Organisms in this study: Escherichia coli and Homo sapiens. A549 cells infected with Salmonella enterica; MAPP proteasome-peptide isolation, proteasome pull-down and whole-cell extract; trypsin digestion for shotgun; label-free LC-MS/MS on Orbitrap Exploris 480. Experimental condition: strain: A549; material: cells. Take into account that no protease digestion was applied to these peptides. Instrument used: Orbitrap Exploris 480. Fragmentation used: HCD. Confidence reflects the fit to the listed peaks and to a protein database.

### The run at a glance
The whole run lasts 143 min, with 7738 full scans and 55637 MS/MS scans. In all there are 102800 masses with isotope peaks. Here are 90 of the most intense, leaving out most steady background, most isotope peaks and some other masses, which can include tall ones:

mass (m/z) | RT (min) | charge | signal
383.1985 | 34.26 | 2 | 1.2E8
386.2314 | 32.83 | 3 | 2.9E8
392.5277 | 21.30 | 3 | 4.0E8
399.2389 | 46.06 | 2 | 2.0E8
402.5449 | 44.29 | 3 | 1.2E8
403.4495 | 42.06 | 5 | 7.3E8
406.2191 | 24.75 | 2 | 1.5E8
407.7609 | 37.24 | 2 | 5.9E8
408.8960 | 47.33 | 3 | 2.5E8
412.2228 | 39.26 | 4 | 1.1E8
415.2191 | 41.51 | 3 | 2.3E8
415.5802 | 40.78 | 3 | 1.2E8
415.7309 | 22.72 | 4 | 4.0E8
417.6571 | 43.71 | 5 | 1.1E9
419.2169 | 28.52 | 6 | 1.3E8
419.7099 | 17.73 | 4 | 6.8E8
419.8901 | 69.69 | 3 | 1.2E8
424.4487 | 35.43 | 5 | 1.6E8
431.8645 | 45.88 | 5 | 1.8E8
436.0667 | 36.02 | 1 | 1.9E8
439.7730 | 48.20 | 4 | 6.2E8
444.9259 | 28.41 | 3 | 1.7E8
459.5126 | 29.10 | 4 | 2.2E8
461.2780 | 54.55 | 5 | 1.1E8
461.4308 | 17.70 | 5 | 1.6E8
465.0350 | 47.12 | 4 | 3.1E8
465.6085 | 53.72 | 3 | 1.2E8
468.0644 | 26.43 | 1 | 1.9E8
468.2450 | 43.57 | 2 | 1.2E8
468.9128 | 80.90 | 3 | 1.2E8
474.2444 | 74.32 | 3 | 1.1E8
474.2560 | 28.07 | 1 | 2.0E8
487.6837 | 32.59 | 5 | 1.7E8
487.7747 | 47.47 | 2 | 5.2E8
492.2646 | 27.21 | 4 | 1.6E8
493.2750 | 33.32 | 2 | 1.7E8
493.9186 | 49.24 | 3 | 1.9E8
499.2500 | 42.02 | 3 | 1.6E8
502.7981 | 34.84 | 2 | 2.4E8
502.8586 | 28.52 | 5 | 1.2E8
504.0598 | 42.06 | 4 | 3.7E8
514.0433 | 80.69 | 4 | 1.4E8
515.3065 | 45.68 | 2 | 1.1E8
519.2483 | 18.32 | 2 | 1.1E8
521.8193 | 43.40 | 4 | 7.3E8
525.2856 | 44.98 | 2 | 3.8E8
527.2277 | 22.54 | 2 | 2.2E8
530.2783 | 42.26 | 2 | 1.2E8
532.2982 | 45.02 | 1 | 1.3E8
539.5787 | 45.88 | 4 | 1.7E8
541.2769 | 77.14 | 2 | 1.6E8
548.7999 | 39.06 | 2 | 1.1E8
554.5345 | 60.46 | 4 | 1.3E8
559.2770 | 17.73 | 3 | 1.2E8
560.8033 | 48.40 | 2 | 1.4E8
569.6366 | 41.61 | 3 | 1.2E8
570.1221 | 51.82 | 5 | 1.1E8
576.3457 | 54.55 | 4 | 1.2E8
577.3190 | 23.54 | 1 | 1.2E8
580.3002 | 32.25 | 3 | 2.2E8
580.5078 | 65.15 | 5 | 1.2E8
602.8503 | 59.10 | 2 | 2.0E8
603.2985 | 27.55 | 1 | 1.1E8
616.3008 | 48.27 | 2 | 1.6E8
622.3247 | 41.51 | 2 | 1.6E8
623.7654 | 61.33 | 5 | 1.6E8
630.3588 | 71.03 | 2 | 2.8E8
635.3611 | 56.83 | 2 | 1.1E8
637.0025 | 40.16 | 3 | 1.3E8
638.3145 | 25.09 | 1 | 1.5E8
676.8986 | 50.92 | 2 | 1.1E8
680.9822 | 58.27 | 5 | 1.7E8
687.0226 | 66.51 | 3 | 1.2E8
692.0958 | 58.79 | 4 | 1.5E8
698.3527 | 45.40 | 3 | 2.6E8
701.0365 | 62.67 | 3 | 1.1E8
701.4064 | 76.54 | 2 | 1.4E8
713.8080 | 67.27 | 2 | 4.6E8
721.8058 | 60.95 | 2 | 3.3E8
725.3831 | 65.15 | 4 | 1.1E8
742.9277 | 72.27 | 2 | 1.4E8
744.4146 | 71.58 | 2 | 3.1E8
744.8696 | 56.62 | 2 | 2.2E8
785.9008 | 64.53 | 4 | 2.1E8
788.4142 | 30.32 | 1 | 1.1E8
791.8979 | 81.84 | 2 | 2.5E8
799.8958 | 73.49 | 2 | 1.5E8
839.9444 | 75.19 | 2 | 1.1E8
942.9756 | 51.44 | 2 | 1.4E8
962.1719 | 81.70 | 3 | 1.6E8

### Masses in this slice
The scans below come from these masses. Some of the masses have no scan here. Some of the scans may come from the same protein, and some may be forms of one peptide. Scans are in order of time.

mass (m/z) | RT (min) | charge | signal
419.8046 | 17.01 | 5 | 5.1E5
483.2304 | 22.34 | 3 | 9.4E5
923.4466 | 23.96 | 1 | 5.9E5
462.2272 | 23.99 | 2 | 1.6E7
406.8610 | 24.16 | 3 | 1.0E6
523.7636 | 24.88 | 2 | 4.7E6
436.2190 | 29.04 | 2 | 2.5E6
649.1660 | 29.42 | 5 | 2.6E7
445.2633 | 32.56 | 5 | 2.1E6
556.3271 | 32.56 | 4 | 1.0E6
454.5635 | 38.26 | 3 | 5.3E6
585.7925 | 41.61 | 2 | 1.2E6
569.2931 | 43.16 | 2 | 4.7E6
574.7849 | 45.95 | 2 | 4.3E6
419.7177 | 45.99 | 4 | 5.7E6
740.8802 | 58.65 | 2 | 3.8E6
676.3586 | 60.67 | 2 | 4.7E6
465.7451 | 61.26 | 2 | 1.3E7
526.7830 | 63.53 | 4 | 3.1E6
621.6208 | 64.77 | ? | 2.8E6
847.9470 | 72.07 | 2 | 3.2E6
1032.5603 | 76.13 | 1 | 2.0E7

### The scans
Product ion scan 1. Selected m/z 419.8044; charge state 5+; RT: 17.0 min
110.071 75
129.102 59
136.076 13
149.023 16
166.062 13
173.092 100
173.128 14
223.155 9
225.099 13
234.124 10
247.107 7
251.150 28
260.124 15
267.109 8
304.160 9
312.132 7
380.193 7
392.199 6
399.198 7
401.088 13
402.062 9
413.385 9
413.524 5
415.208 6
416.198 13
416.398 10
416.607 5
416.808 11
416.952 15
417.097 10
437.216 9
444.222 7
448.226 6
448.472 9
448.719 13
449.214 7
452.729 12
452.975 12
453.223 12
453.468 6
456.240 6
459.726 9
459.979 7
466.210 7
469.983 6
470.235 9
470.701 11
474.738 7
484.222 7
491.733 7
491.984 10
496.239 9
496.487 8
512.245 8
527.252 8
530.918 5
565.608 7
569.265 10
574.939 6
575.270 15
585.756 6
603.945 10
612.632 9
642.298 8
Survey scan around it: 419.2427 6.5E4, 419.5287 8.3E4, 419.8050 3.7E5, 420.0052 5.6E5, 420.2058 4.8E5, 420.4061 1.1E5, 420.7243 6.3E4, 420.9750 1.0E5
Marked peaks: none
Candidate: no confident match

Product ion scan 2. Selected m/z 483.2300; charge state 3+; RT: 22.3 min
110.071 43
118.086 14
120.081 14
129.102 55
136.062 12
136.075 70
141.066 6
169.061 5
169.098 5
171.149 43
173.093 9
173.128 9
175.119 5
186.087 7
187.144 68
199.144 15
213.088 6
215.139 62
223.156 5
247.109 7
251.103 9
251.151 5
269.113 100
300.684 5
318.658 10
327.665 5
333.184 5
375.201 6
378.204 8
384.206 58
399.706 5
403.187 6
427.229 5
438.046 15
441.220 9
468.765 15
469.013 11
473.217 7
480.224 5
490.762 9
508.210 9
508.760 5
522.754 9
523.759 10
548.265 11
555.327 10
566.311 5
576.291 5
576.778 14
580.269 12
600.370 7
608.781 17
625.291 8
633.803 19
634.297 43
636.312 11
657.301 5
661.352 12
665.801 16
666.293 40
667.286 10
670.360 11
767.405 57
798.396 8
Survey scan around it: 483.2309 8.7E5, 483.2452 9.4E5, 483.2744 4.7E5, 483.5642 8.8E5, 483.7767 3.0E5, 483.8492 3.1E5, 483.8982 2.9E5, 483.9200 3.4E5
Marked peaks: 110.071 (immonium H), 118.086 (y1), 120.081 (immonium F), 399.706 (b7 2+), 473.217 (b8 2+), 522.754 (b9 2+), 580.269 (b10 2+), 608.781 (b11 2+), 657.301 (b12-NH3 2+), 661.352 (b6), 665.801 (b12 2+), 798.396 (b7)
Candidate: DRGGKFHM[Oxidation]VDGNV [very likely]
Protein: Activator of 90 kDa heat shock protein ATPase homolog 1 (AHSA1, O95433)

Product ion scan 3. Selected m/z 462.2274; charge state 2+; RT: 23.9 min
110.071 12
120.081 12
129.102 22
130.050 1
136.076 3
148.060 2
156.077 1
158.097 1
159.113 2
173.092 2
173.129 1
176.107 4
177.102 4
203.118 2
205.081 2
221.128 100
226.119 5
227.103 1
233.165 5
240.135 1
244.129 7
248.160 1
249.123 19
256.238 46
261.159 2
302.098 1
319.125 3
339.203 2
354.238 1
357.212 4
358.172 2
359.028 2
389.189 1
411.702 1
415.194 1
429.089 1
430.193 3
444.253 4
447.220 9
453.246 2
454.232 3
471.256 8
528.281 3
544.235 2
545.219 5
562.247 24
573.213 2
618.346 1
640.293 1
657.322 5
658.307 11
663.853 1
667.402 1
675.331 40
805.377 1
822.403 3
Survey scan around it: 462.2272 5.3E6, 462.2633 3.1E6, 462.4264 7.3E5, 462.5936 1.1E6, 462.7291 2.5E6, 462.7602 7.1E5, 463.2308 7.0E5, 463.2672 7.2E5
Marked peaks: 120.081 (immonium F), 130.050 (y1-H2O), 148.060 (y1), 205.081 (y2), 221.128 (a2), 233.165 (internal FI-CO), 244.129 (internal DK), 249.123 (b2), 261.159 (internal FI), 302.098 (y3-NH3), 319.125 (y3), 357.212 (internal IDK), 358.172 (internal DKN), 411.702 (y7 2+), 415.194 (internal DKNG), 430.193 (y4-NH3), 447.220 (y4), 471.256 (internal IDKN), 544.235 (y5-H2O), 545.219 (y5-NH3), 562.247 (y5), 657.322 (y6-H2O), 658.307 (y6-NH3), 675.331 (y6), 805.377 (y7-NH3), 822.403 (y7)
Candidate: TFIDKNGE [near certain]
Protein: Activator of 90 kDa heat shock protein ATPase homolog 1 (AHSA1, O95433)

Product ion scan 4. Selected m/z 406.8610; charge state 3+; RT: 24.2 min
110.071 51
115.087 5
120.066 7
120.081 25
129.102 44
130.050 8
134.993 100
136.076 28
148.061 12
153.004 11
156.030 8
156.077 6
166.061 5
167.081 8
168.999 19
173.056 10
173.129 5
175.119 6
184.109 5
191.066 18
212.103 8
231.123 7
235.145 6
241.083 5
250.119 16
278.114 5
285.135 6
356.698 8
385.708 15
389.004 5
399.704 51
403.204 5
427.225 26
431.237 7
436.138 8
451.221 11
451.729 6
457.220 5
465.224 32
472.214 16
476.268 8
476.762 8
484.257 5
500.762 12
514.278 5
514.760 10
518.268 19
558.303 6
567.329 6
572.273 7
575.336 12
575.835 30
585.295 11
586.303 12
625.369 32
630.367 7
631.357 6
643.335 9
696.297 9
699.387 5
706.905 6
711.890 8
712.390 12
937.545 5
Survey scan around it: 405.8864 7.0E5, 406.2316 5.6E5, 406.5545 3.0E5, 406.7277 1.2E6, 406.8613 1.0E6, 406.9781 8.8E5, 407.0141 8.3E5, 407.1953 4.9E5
Marked peaks: 110.071 (immonium H), 120.081 (immonium F), 156.077 (b3-H2O 2+), 173.056 (y2-H2O), 191.066 (y2), 399.704 (b7 2+), 465.224 (b8 2+), 514.278 (b5), 514.760 (b9 2+), 572.273 (b10 2+), 643.335 (b6-H2O)
Candidate: DRGGKFHMVDG [very likely]
Protein: Activator of 90 kDa heat shock protein ATPase homolog 1 (AHSA1, O95433)

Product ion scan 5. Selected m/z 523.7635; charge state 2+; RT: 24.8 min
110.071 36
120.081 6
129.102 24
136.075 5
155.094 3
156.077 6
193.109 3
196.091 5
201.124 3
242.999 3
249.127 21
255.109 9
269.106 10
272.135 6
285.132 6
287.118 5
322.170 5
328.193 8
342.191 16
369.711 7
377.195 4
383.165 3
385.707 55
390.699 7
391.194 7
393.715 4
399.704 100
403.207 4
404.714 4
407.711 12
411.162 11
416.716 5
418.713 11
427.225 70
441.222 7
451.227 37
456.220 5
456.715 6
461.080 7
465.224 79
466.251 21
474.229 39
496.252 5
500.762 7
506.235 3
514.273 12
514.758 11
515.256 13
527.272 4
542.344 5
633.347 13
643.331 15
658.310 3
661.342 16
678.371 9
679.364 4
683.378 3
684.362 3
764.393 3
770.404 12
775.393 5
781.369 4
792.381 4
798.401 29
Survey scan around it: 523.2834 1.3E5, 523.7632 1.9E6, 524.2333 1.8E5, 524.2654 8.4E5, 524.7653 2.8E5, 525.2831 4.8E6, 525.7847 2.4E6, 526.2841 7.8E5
Relative to scan 4, this peptide measures about 172.05 Da lighter. Shared peaks include that scan's b5, b7 2+ and b8 2+.
Marked peaks: 110.071 (immonium H), 120.081 (immonium F), 249.127 (y2), 255.109 (b2-NH3), 269.106 (internal HM), 272.135 (b2), 285.132 (internal FH), 322.170 (b6-H2O 2+), 390.699 (b7-H2O 2+), 391.194 (b7-NH3 2+), 399.704 (b7 2+), 456.220 (b8-H2O 2+), 456.715 (b8-NH3 2+), 465.224 (b8 2+), 466.251 (y8 2+), 514.273 (b5), 514.758 (p-H2O 2+), 515.256 (p-NH3 2+), 633.347 (a6), 643.331 (b6-H2O), 661.342 (b6), 770.404 (a7), 775.393 (y7), 781.369 (b7-NH3), 798.401 (b7)
Candidate: DRGGKFHMV [very likely]; or DRGKGFHMV [long shot]
Protein: Activator of 90 kDa heat shock protein ATPase homolog 1 (AHSA1, O95433)

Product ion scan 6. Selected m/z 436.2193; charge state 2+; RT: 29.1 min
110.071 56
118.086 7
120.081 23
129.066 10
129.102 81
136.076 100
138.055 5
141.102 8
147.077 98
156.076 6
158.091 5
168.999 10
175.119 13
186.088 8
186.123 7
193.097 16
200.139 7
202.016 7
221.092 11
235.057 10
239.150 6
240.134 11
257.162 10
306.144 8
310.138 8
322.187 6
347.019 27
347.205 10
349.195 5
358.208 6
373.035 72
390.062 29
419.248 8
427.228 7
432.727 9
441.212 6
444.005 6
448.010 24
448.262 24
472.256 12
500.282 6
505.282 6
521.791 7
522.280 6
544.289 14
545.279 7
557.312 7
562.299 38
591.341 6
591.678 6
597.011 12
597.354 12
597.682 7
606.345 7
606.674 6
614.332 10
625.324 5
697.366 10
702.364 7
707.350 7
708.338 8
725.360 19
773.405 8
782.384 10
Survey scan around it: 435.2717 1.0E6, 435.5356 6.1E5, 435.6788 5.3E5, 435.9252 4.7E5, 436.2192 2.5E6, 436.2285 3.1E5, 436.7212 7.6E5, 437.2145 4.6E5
Marked peaks: 120.081 (immonium F), 129.066 (y2-H2O), 136.076 (immonium Y), 147.077 (y2), 239.150 (b2-H2O), 240.134 (b2-NH3), 257.162 (b2), 306.144 (internal TFG), 310.138 (y3), 358.208 (b3), 505.282 (b4), 544.289 (b5-H2O), 545.279 (b5-NH3), 562.299 (b5), 697.366 (a6), 707.350 (b6-H2O), 708.338 (b6-NH3), 725.360 (b6), 782.384 (b7)
Candidate: KQTFGYGA [near certain]
Protein: Activator of 90 kDa heat shock protein ATPase homolog 1 (AHSA1, O95433)

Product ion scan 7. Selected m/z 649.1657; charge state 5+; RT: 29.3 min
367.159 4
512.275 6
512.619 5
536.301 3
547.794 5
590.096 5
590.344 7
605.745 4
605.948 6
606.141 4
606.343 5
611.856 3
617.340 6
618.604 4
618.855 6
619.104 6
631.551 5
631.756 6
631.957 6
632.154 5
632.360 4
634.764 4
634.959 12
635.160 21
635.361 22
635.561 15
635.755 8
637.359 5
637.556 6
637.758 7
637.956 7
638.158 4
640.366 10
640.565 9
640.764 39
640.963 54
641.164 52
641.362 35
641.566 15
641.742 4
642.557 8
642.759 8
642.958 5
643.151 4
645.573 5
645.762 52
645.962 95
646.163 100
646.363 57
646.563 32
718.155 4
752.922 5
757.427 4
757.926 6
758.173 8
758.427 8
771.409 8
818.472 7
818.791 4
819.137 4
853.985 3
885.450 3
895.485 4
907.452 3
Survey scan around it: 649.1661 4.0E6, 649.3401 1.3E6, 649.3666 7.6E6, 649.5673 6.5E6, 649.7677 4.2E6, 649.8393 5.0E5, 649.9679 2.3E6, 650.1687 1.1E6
Marked peaks: none
Candidate: no peptide assigned

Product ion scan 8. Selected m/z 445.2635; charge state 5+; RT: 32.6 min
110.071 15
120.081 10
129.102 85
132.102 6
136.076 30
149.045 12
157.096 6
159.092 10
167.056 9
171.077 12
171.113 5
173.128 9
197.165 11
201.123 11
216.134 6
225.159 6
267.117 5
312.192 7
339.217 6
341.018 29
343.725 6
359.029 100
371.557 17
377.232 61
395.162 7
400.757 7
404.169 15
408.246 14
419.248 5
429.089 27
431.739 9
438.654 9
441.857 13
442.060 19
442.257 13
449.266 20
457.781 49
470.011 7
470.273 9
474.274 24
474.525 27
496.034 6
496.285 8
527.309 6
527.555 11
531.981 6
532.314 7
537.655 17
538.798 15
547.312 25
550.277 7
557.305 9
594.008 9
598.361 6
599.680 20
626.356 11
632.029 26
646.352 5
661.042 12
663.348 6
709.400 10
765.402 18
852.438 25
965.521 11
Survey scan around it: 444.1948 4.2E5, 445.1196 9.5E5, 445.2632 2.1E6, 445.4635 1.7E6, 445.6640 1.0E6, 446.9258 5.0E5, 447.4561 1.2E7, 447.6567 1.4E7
Marked peaks: 159.092 (immonium W), 225.159 (b2-NH3), 312.192 (b3-NH3), 343.725 (y5 2+), 377.232 (y9 3+), 408.246 (y6 2+), 441.857 (p-NH3 5+), 442.060 (p-NH3 5+ isotope), 442.257 (p-NH3 5+ 2nd isotope), 449.266 (y7-NH3 2+), 457.781 (y7 2+), 537.655 (y13 3+), 538.798 (b9-NH3 2+), 547.312 (b9 2+), 599.680 (y14 3+), 632.029 (y15 3+), 661.042 (y16 3+), 765.402 (internal PWIRPD)
Candidate: KLSPWIRPDSKVEKIRRN [very likely]
Protein: Protein arginine N-methyltransferase 5 (PRMT5, O14744)

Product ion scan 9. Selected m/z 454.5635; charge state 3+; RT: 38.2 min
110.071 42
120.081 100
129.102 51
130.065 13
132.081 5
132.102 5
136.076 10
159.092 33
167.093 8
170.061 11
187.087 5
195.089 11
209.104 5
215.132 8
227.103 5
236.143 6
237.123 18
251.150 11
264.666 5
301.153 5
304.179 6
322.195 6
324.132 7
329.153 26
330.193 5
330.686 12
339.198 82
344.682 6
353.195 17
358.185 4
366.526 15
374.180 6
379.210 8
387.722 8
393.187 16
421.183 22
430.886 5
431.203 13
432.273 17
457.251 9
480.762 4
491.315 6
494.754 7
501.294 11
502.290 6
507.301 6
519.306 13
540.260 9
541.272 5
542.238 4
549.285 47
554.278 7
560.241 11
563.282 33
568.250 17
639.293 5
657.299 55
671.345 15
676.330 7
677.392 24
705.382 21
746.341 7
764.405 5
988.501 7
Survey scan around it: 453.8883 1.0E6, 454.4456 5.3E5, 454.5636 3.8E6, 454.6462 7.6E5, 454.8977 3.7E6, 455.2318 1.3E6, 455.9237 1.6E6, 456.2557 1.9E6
Marked peaks: 110.071 (immonium H), 120.081 (immonium F), 159.092 (immonium W), 167.093 (internal GH-CO), 195.089 (internal GH), 227.103 (internal PE), 237.123 (y2), 251.150 (b4-H2O 2+), 304.179 (b2), 324.132 (internal EGH), 329.153 (y6 2+), 344.682 (b5-NH3 2+), 353.195 (b5 2+), 374.180 (y3), 421.183 (internal PEGH), 431.203 (y4), 432.273 (b3), 494.754 (b8 2+), 501.294 (b4-H2O), 519.306 (b4), 542.238 (y5-H2O), 549.285 (internal FKSW), 554.278 (b9-H2O 2+), 560.241 (y5), 563.282 (b9 2+), 568.250 (internal PEGHF), 639.293 (y6-H2O), 657.299 (y6), 677.392 (a5), 705.382 (b5), 988.501 (b8)
Candidate: RFKSWPEGHFA [near certain]
Protein: Activator of 90 kDa heat shock protein ATPase homolog 1 (AHSA1, O95433)

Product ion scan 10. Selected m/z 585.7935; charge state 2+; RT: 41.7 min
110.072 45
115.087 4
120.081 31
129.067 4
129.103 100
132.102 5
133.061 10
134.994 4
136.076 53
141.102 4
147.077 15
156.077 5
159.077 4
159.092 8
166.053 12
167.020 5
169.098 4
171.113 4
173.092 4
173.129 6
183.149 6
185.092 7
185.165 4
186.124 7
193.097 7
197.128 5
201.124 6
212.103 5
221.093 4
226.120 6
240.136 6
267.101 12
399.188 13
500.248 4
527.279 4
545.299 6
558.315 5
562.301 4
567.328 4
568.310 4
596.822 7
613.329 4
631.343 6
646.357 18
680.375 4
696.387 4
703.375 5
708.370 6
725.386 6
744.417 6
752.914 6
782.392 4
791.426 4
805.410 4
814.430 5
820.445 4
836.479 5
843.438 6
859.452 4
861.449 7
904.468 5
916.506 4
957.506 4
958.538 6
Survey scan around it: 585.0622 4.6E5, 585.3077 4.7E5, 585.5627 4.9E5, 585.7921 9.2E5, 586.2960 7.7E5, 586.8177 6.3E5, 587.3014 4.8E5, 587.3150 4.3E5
Marked peaks: 120.081 (immonium F), 129.067 (y2-H2O), 136.076 (immonium Y), 147.077 (y2), 159.077 (a2), 843.438 (b8-H2O), 861.449 (b8)
Candidate: EGIKQTFGYGA [long shot]
Protein: Activator of 90 kDa heat shock protein ATPase homolog 1 (AHSA1, O95433), if the peptide is right

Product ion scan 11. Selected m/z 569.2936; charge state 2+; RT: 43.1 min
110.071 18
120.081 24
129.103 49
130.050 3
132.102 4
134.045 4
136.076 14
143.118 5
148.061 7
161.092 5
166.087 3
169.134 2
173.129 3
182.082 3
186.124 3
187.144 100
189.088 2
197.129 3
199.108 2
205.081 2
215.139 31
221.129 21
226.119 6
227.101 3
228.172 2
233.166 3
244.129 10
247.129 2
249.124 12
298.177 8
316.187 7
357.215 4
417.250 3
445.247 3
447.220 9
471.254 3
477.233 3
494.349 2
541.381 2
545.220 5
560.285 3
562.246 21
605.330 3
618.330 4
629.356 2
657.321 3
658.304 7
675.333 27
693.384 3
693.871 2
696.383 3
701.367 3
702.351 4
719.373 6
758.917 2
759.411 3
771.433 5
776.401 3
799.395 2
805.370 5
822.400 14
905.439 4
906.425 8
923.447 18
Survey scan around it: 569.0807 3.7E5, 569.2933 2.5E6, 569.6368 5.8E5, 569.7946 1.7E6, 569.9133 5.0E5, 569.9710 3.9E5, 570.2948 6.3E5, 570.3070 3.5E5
Against scan 3, the neutral mass is about 214.13 Da heavier. Recurring here: that scan's y1, y2, y4, y5, y6 and y7.
Marked peaks: 120.081 (immonium F), 130.050 (y1-H2O), 148.061 (y1), 187.144 (a2), 197.129 (b2-H2O), 205.081 (y2), 215.139 (b2), 221.129 (internal TF-CO), 244.129 (internal DK), 249.124 (internal TF), 298.177 (b3-H2O), 316.187 (b3), 357.215 (internal IDK), 445.247 (b4-H2O), 447.220 (y4), 471.254 (internal IDKN), 477.233 (internal TFID), 545.220 (y5-NH3), 560.285 (p-H2O 2+), 562.246 (y5), 657.321 (y6-H2O), 658.304 (y6-NH3), 675.333 (y6), 805.370 (y7-NH3), 822.400 (y7), 905.439 (y8-H2O), 906.425 (y8-NH3), 923.447 (y8)
Candidate: TLTFIDKNGE [near certain]
Protein: Activator of 90 kDa heat shock protein ATPase homolog 1 (AHSA1, O95433)

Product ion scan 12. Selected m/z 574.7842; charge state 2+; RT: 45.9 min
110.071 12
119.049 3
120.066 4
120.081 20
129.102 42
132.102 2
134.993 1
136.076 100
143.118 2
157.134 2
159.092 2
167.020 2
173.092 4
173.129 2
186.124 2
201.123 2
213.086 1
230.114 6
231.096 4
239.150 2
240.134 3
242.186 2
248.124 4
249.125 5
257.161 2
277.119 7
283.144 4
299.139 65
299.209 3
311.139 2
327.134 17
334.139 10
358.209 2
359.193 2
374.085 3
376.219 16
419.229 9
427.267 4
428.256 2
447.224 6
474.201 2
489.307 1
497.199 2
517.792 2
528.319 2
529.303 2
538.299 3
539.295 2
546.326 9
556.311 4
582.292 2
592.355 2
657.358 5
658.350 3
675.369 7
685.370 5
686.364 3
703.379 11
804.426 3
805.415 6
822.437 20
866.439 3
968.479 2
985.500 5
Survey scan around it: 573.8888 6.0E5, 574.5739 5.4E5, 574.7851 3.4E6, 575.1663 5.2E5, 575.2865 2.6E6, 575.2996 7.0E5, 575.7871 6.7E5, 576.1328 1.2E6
Marked peaks: 120.066 (y1), 120.081 (immonium F), 136.076 (immonium Y), 230.114 (y2-H2O), 231.096 (y2-NH3), 242.186 (internal IK), 248.124 (y2), 249.125 (internal FE-CO), 257.161 (internal KQ), 277.119 (internal FE), 283.144 (internal YF-CO), 299.139 (a2), 299.209 (internal GIK), 311.139 (internal YF), 327.134 (b2), 334.139 (internal FEG), 358.209 (y3-H2O), 359.193 (y3-NH3), 376.219 (y3), 427.267 (internal GIKQ), 447.224 (internal FEGI), 474.201 (b3), 489.307 (y4), 528.319 (y5-H2O), 529.303 (y5-NH3), 546.326 (y5), 657.358 (y6-H2O), 675.369 (y6), 804.426 (y7-H2O), 805.415 (y7-NH3), 822.437 (y7), 968.479 (y8-NH3), 985.500 (y8)
Candidate: YYFEGIKQT [near certain]
Protein: Activator of 90 kDa heat shock protein ATPase homolog 1 (AHSA1, O95433)

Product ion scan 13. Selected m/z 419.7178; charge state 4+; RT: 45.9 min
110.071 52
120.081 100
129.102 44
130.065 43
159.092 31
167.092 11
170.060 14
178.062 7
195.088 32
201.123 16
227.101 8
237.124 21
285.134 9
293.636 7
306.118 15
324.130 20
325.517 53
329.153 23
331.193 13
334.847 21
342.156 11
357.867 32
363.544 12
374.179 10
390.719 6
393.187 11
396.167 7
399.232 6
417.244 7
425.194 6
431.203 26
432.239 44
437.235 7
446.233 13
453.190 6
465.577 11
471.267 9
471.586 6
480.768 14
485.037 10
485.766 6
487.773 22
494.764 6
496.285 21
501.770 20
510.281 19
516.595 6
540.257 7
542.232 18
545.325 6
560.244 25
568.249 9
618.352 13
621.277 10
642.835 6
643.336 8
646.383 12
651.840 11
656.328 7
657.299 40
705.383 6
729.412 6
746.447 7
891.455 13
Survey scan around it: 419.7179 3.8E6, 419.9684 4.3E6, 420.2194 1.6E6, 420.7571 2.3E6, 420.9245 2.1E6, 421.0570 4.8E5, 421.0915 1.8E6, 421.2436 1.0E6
Against scan 9, the neutral mass is about 314.17 Da heavier. The peaks in common include scan 9's y2, y3, y4, y5, y6 and y6 2+. Moved by the same mass, divided by the ion's charge: that scan's b2 to 618.352 (b4 here), b3 to 746.447 (b5 here), b5 2+ to 510.281 (b7 2+ here), b8 2+ to 651.840 (b10 2+ here).
Marked peaks: 110.071 (immonium H), 120.081 (immonium F), 159.092 (immonium W), 167.092 (internal GH-CO), 195.088 (internal GH), 227.101 (internal PE), 237.124 (y2), 285.134 (internal HF), 306.118 (internal EGH-H2O), 324.130 (internal EGH), 329.153 (y6 2+), 342.156 (internal GHF), 374.179 (y3), 417.244 (b6 2+), 431.203 (y4), 501.770 (b7-NH3 2+), 510.281 (b7 2+), 516.595 (y12 3+), 542.232 (y5-H2O), 560.244 (y5), 568.249 (internal PEGHF), 618.352 (b4), 642.835 (b10-H2O 2+), 643.336 (b10-H2O 2+ isotope), 651.840 (b10 2+), 657.299 (y6), 729.412 (b5-NH3), 746.447 (b5)
Candidate: KWRFKSWPEGHFA [near certain]
Protein: Activator of 90 kDa heat shock protein ATPase homolog 1 (AHSA1, O95433)

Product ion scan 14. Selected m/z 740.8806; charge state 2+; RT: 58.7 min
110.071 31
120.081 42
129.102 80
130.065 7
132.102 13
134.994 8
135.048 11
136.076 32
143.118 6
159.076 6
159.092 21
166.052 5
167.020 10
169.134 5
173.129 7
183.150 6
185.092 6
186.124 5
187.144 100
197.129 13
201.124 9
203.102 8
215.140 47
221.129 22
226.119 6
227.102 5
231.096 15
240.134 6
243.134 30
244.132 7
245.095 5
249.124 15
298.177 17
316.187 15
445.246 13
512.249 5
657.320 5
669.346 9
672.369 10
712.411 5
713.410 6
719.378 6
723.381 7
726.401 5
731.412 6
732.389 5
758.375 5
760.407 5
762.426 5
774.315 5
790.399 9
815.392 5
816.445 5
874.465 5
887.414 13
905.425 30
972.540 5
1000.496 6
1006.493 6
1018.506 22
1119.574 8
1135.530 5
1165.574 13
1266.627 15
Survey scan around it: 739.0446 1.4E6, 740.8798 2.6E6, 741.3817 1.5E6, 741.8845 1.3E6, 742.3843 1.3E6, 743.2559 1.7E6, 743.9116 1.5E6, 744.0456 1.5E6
Relative to scan 11, the neutral mass is about 343.17 Da heavier. Shared peaks include scan 11's b2 and b3. Moved by the same mass: scan 11's y4 to 790.399 (y7 here), y5 to 905.425 (y8 here), y6 to 1018.506 (y9 here), y7 to 1165.574 (y10 here), y8 to 1266.627 (y11 here).
Marked peaks: 120.081 (immonium F), 132.102 (y1), 187.144 (a2), 197.129 (b2-H2O), 203.102 (internal ET-CO), 215.140 (b2), 221.129 (internal TF-CO), 231.096 (internal ET), 243.134 (y2-H2O), 244.132 (internal DK), 249.124 (internal TF), 298.177 (b3-H2O), 316.187 (b3), 445.246 (b4-H2O), 790.399 (y7), 887.414 (y8-H2O), 905.425 (y8), 1000.496 (y9-H2O), 1018.506 (y9), 1119.574 (b10), 1165.574 (y10), 1266.627 (y11)
Candidate: TLTFIDKNGETEL [near certain]
Protein: Activator of 90 kDa heat shock protein ATPase homolog 1 (AHSA1, O95433)

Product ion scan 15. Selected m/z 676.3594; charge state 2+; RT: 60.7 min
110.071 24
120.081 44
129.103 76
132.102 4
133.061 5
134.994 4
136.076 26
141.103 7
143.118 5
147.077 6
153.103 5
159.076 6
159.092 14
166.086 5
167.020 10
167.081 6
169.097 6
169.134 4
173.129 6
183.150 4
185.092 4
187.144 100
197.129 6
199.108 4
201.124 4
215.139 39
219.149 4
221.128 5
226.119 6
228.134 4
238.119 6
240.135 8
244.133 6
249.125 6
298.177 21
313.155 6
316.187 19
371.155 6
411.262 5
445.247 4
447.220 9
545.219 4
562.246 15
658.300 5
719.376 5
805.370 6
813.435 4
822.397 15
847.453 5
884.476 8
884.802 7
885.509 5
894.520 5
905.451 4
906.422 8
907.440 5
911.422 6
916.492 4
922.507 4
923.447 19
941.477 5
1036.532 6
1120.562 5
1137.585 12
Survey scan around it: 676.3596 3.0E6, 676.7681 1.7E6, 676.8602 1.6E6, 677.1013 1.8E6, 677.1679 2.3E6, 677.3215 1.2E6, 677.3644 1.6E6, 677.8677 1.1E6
Relative to scan 11, the neutral mass is about 214.13 Da heavier. Shared peaks include scan 11's b2, b3, y4, y5, y7 and y8.
Marked peaks: 120.081 (immonium F), 187.144 (a2), 197.129 (b2-H2O), 215.139 (b2), 221.128 (internal TF-CO), 249.125 (internal TF), 298.177 (b3-H2O), 316.187 (b3), 411.262 (b4-H2O), 447.220 (y4), 545.219 (y5-NH3), 562.246 (y5), 658.300 (y6-NH3), 805.370 (y7-NH3), 822.397 (y7), 906.422 (y8-NH3), 923.447 (y8), 1036.532 (y9), 1120.562 (y10-NH3), 1137.585 (y10)
Candidate: TITLTFIDKNGE [near certain]
Protein: Activator of 90 kDa heat shock protein ATPase homolog 1 (AHSA1, O95433)

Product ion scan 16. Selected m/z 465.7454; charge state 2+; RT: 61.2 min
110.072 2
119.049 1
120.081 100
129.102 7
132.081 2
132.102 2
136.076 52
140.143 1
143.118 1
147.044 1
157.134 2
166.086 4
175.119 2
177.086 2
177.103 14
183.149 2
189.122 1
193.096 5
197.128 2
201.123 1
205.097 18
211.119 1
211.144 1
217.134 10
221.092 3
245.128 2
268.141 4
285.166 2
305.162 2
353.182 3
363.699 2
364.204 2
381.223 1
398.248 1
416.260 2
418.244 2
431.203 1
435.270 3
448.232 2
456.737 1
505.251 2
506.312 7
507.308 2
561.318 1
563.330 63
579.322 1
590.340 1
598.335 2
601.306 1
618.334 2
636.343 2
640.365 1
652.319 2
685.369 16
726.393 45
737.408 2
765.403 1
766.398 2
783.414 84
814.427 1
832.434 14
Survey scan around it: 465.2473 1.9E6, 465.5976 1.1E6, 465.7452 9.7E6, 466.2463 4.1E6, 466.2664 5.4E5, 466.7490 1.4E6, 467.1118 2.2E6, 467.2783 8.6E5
Marked peaks: 120.081 (immonium F), 136.076 (immonium Y), 166.086 (y1), 177.103 (a2), 193.096 (internal GY-CO), 205.097 (b2), 221.092 (internal GY), 285.166 (internal GAR), 363.699 (y6 2+), 398.248 (internal GARL), 418.244 (y3-NH3), 435.270 (y3), 448.232 (internal YGAR), 456.737 (p-H2O 2+), 506.312 (y4), 563.330 (y5), 652.319 (b6), 726.393 (y6), 737.408 (a7), 765.403 (b7), 783.414 (y7)
Candidate: FGYGARLF [near certain]
Protein: Activator of 90 kDa heat shock protein ATPase homolog 1 (AHSA1, O95433)

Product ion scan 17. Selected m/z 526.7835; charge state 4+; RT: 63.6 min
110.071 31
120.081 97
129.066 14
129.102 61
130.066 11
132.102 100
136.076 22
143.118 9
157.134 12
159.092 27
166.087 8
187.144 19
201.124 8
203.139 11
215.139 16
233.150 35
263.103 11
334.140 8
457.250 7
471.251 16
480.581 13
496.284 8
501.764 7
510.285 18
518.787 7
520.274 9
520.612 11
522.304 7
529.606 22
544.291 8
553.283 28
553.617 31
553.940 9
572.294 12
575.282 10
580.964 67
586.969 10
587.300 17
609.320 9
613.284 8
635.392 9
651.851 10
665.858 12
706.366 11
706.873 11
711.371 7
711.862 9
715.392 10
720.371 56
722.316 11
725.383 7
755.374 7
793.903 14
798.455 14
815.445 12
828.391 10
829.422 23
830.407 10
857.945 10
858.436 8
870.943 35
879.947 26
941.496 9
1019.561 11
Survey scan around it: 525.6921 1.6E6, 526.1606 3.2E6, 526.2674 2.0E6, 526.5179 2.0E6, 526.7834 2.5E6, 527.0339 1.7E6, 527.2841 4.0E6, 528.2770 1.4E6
Marked peaks: 110.071 (immonium H), 120.081 (immonium F), 132.102 (y1), 159.092 (immonium W), 215.139 (y2-H2O), 233.150 (y2), 480.581 (b11 3+), 501.764 (b7-NH3 2+), 510.285 (b7 2+), 529.606 (b12 3+), 553.283 (b13 3+), 553.617 (b13 3+ isotope), 586.969 (b14 3+), 587.300 (b14 3+ isotope), 651.851 (b10 2+), 711.371 (b11-H2O 2+), 711.862 (b11-NH3 2+), 720.371 (b11 2+), 793.903 (b12 2+), 829.422 (b13 2+), 870.943 (b14-H2O 2+), 879.947 (b14 2+), 1019.561 (b7)
Candidate: KWRFKSWPEGHFATITL [near certain]
Protein: Activator of 90 kDa heat shock protein ATPase homolog 1 (AHSA1, O95433)

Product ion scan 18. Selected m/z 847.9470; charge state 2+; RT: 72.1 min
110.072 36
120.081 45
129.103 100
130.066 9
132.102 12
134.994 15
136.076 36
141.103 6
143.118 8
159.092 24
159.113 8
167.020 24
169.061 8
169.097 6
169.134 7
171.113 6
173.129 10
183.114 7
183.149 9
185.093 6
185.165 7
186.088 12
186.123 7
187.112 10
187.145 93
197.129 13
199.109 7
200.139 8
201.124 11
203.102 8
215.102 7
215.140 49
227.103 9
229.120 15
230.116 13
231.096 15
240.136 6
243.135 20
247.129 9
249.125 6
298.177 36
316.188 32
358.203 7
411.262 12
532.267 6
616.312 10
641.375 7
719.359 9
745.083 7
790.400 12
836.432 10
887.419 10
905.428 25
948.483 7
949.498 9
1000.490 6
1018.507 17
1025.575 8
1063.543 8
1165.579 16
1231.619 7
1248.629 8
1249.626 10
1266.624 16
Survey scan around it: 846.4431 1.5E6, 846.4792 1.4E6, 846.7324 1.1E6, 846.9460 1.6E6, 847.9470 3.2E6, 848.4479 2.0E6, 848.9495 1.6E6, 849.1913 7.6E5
Compared with scan 14, this peptide measures about 214.13 Da heavier. Shared peaks include that scan's b2, b3, y1, y7, y8, y9, y10 and y11.
Marked peaks: 120.081 (immonium F), 132.102 (y1), 187.145 (a2), 197.129 (b2-H2O), 201.124 (internal ID-CO), 203.102 (internal ET-CO), 215.140 (b2), 229.120 (internal ID), 231.096 (internal ET), 243.135 (y2-H2O), 249.125 (internal TF), 298.177 (b3-H2O), 316.188 (b3), 411.262 (b4-H2O), 790.400 (y7), 887.419 (y8-H2O), 905.428 (y8), 1000.490 (y9-H2O), 1018.507 (y9), 1165.579 (y10), 1266.624 (y11)
Candidate: TITLTFIDKNGETEL [near certain]
Protein: Activator of 90 kDa heat shock protein ATPase homolog 1 (AHSA1, O95433)

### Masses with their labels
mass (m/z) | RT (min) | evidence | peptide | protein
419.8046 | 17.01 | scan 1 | no label | -
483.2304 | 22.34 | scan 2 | DRGGKFHM[Oxidation]VDGNV | AHSA1
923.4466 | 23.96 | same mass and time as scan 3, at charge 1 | TFIDKNGE | AHSA1
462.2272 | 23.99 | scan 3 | TFIDKNGE | AHSA1
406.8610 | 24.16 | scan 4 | DRGGKFHMVDG | AHSA1
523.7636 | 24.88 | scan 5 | DRGGKFHMV | AHSA1
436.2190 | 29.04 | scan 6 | KQTFGYGA | AHSA1
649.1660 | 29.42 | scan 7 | no label | -
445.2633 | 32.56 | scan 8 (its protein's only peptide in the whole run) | KLSPWIRPDSKVEKIRRN | PRMT5 (rests on one peptide)
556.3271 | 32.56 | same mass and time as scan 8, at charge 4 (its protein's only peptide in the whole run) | KLSPWIRPDSKVEKIRRN | PRMT5 (rests on one peptide)
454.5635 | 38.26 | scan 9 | RFKSWPEGHFA | AHSA1
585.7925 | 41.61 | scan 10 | EGIKQTFGYGA (only a guess) | AHSA1, if the peptide is right
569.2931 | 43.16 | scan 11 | TLTFIDKNGE | AHSA1
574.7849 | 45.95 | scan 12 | YYFEGIKQT | AHSA1
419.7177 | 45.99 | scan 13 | KWRFKSWPEGHFA | AHSA1
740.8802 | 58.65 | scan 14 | TLTFIDKNGETEL | AHSA1
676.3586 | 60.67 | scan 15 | TITLTFIDKNGE | AHSA1
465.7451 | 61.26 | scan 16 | FGYGARLF | AHSA1
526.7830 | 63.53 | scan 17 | KWRFKSWPEGHFATITL | AHSA1
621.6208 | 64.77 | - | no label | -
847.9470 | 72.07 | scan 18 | TITLTFIDKNGETEL | AHSA1
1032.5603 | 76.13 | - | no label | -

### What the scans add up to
- Scans 2, 3, 4, 5, 6, 9, 11, 12, 13, 14, 15, 16, 17 and 18: 14 peptides of Activator of 90 kDa heat shock protein ATPase homolog 1 (AHSA1, O95433). These scans cover residues 245-257, 273-300 and 322-338 of its 338 residues. Scan 10 may belong here too.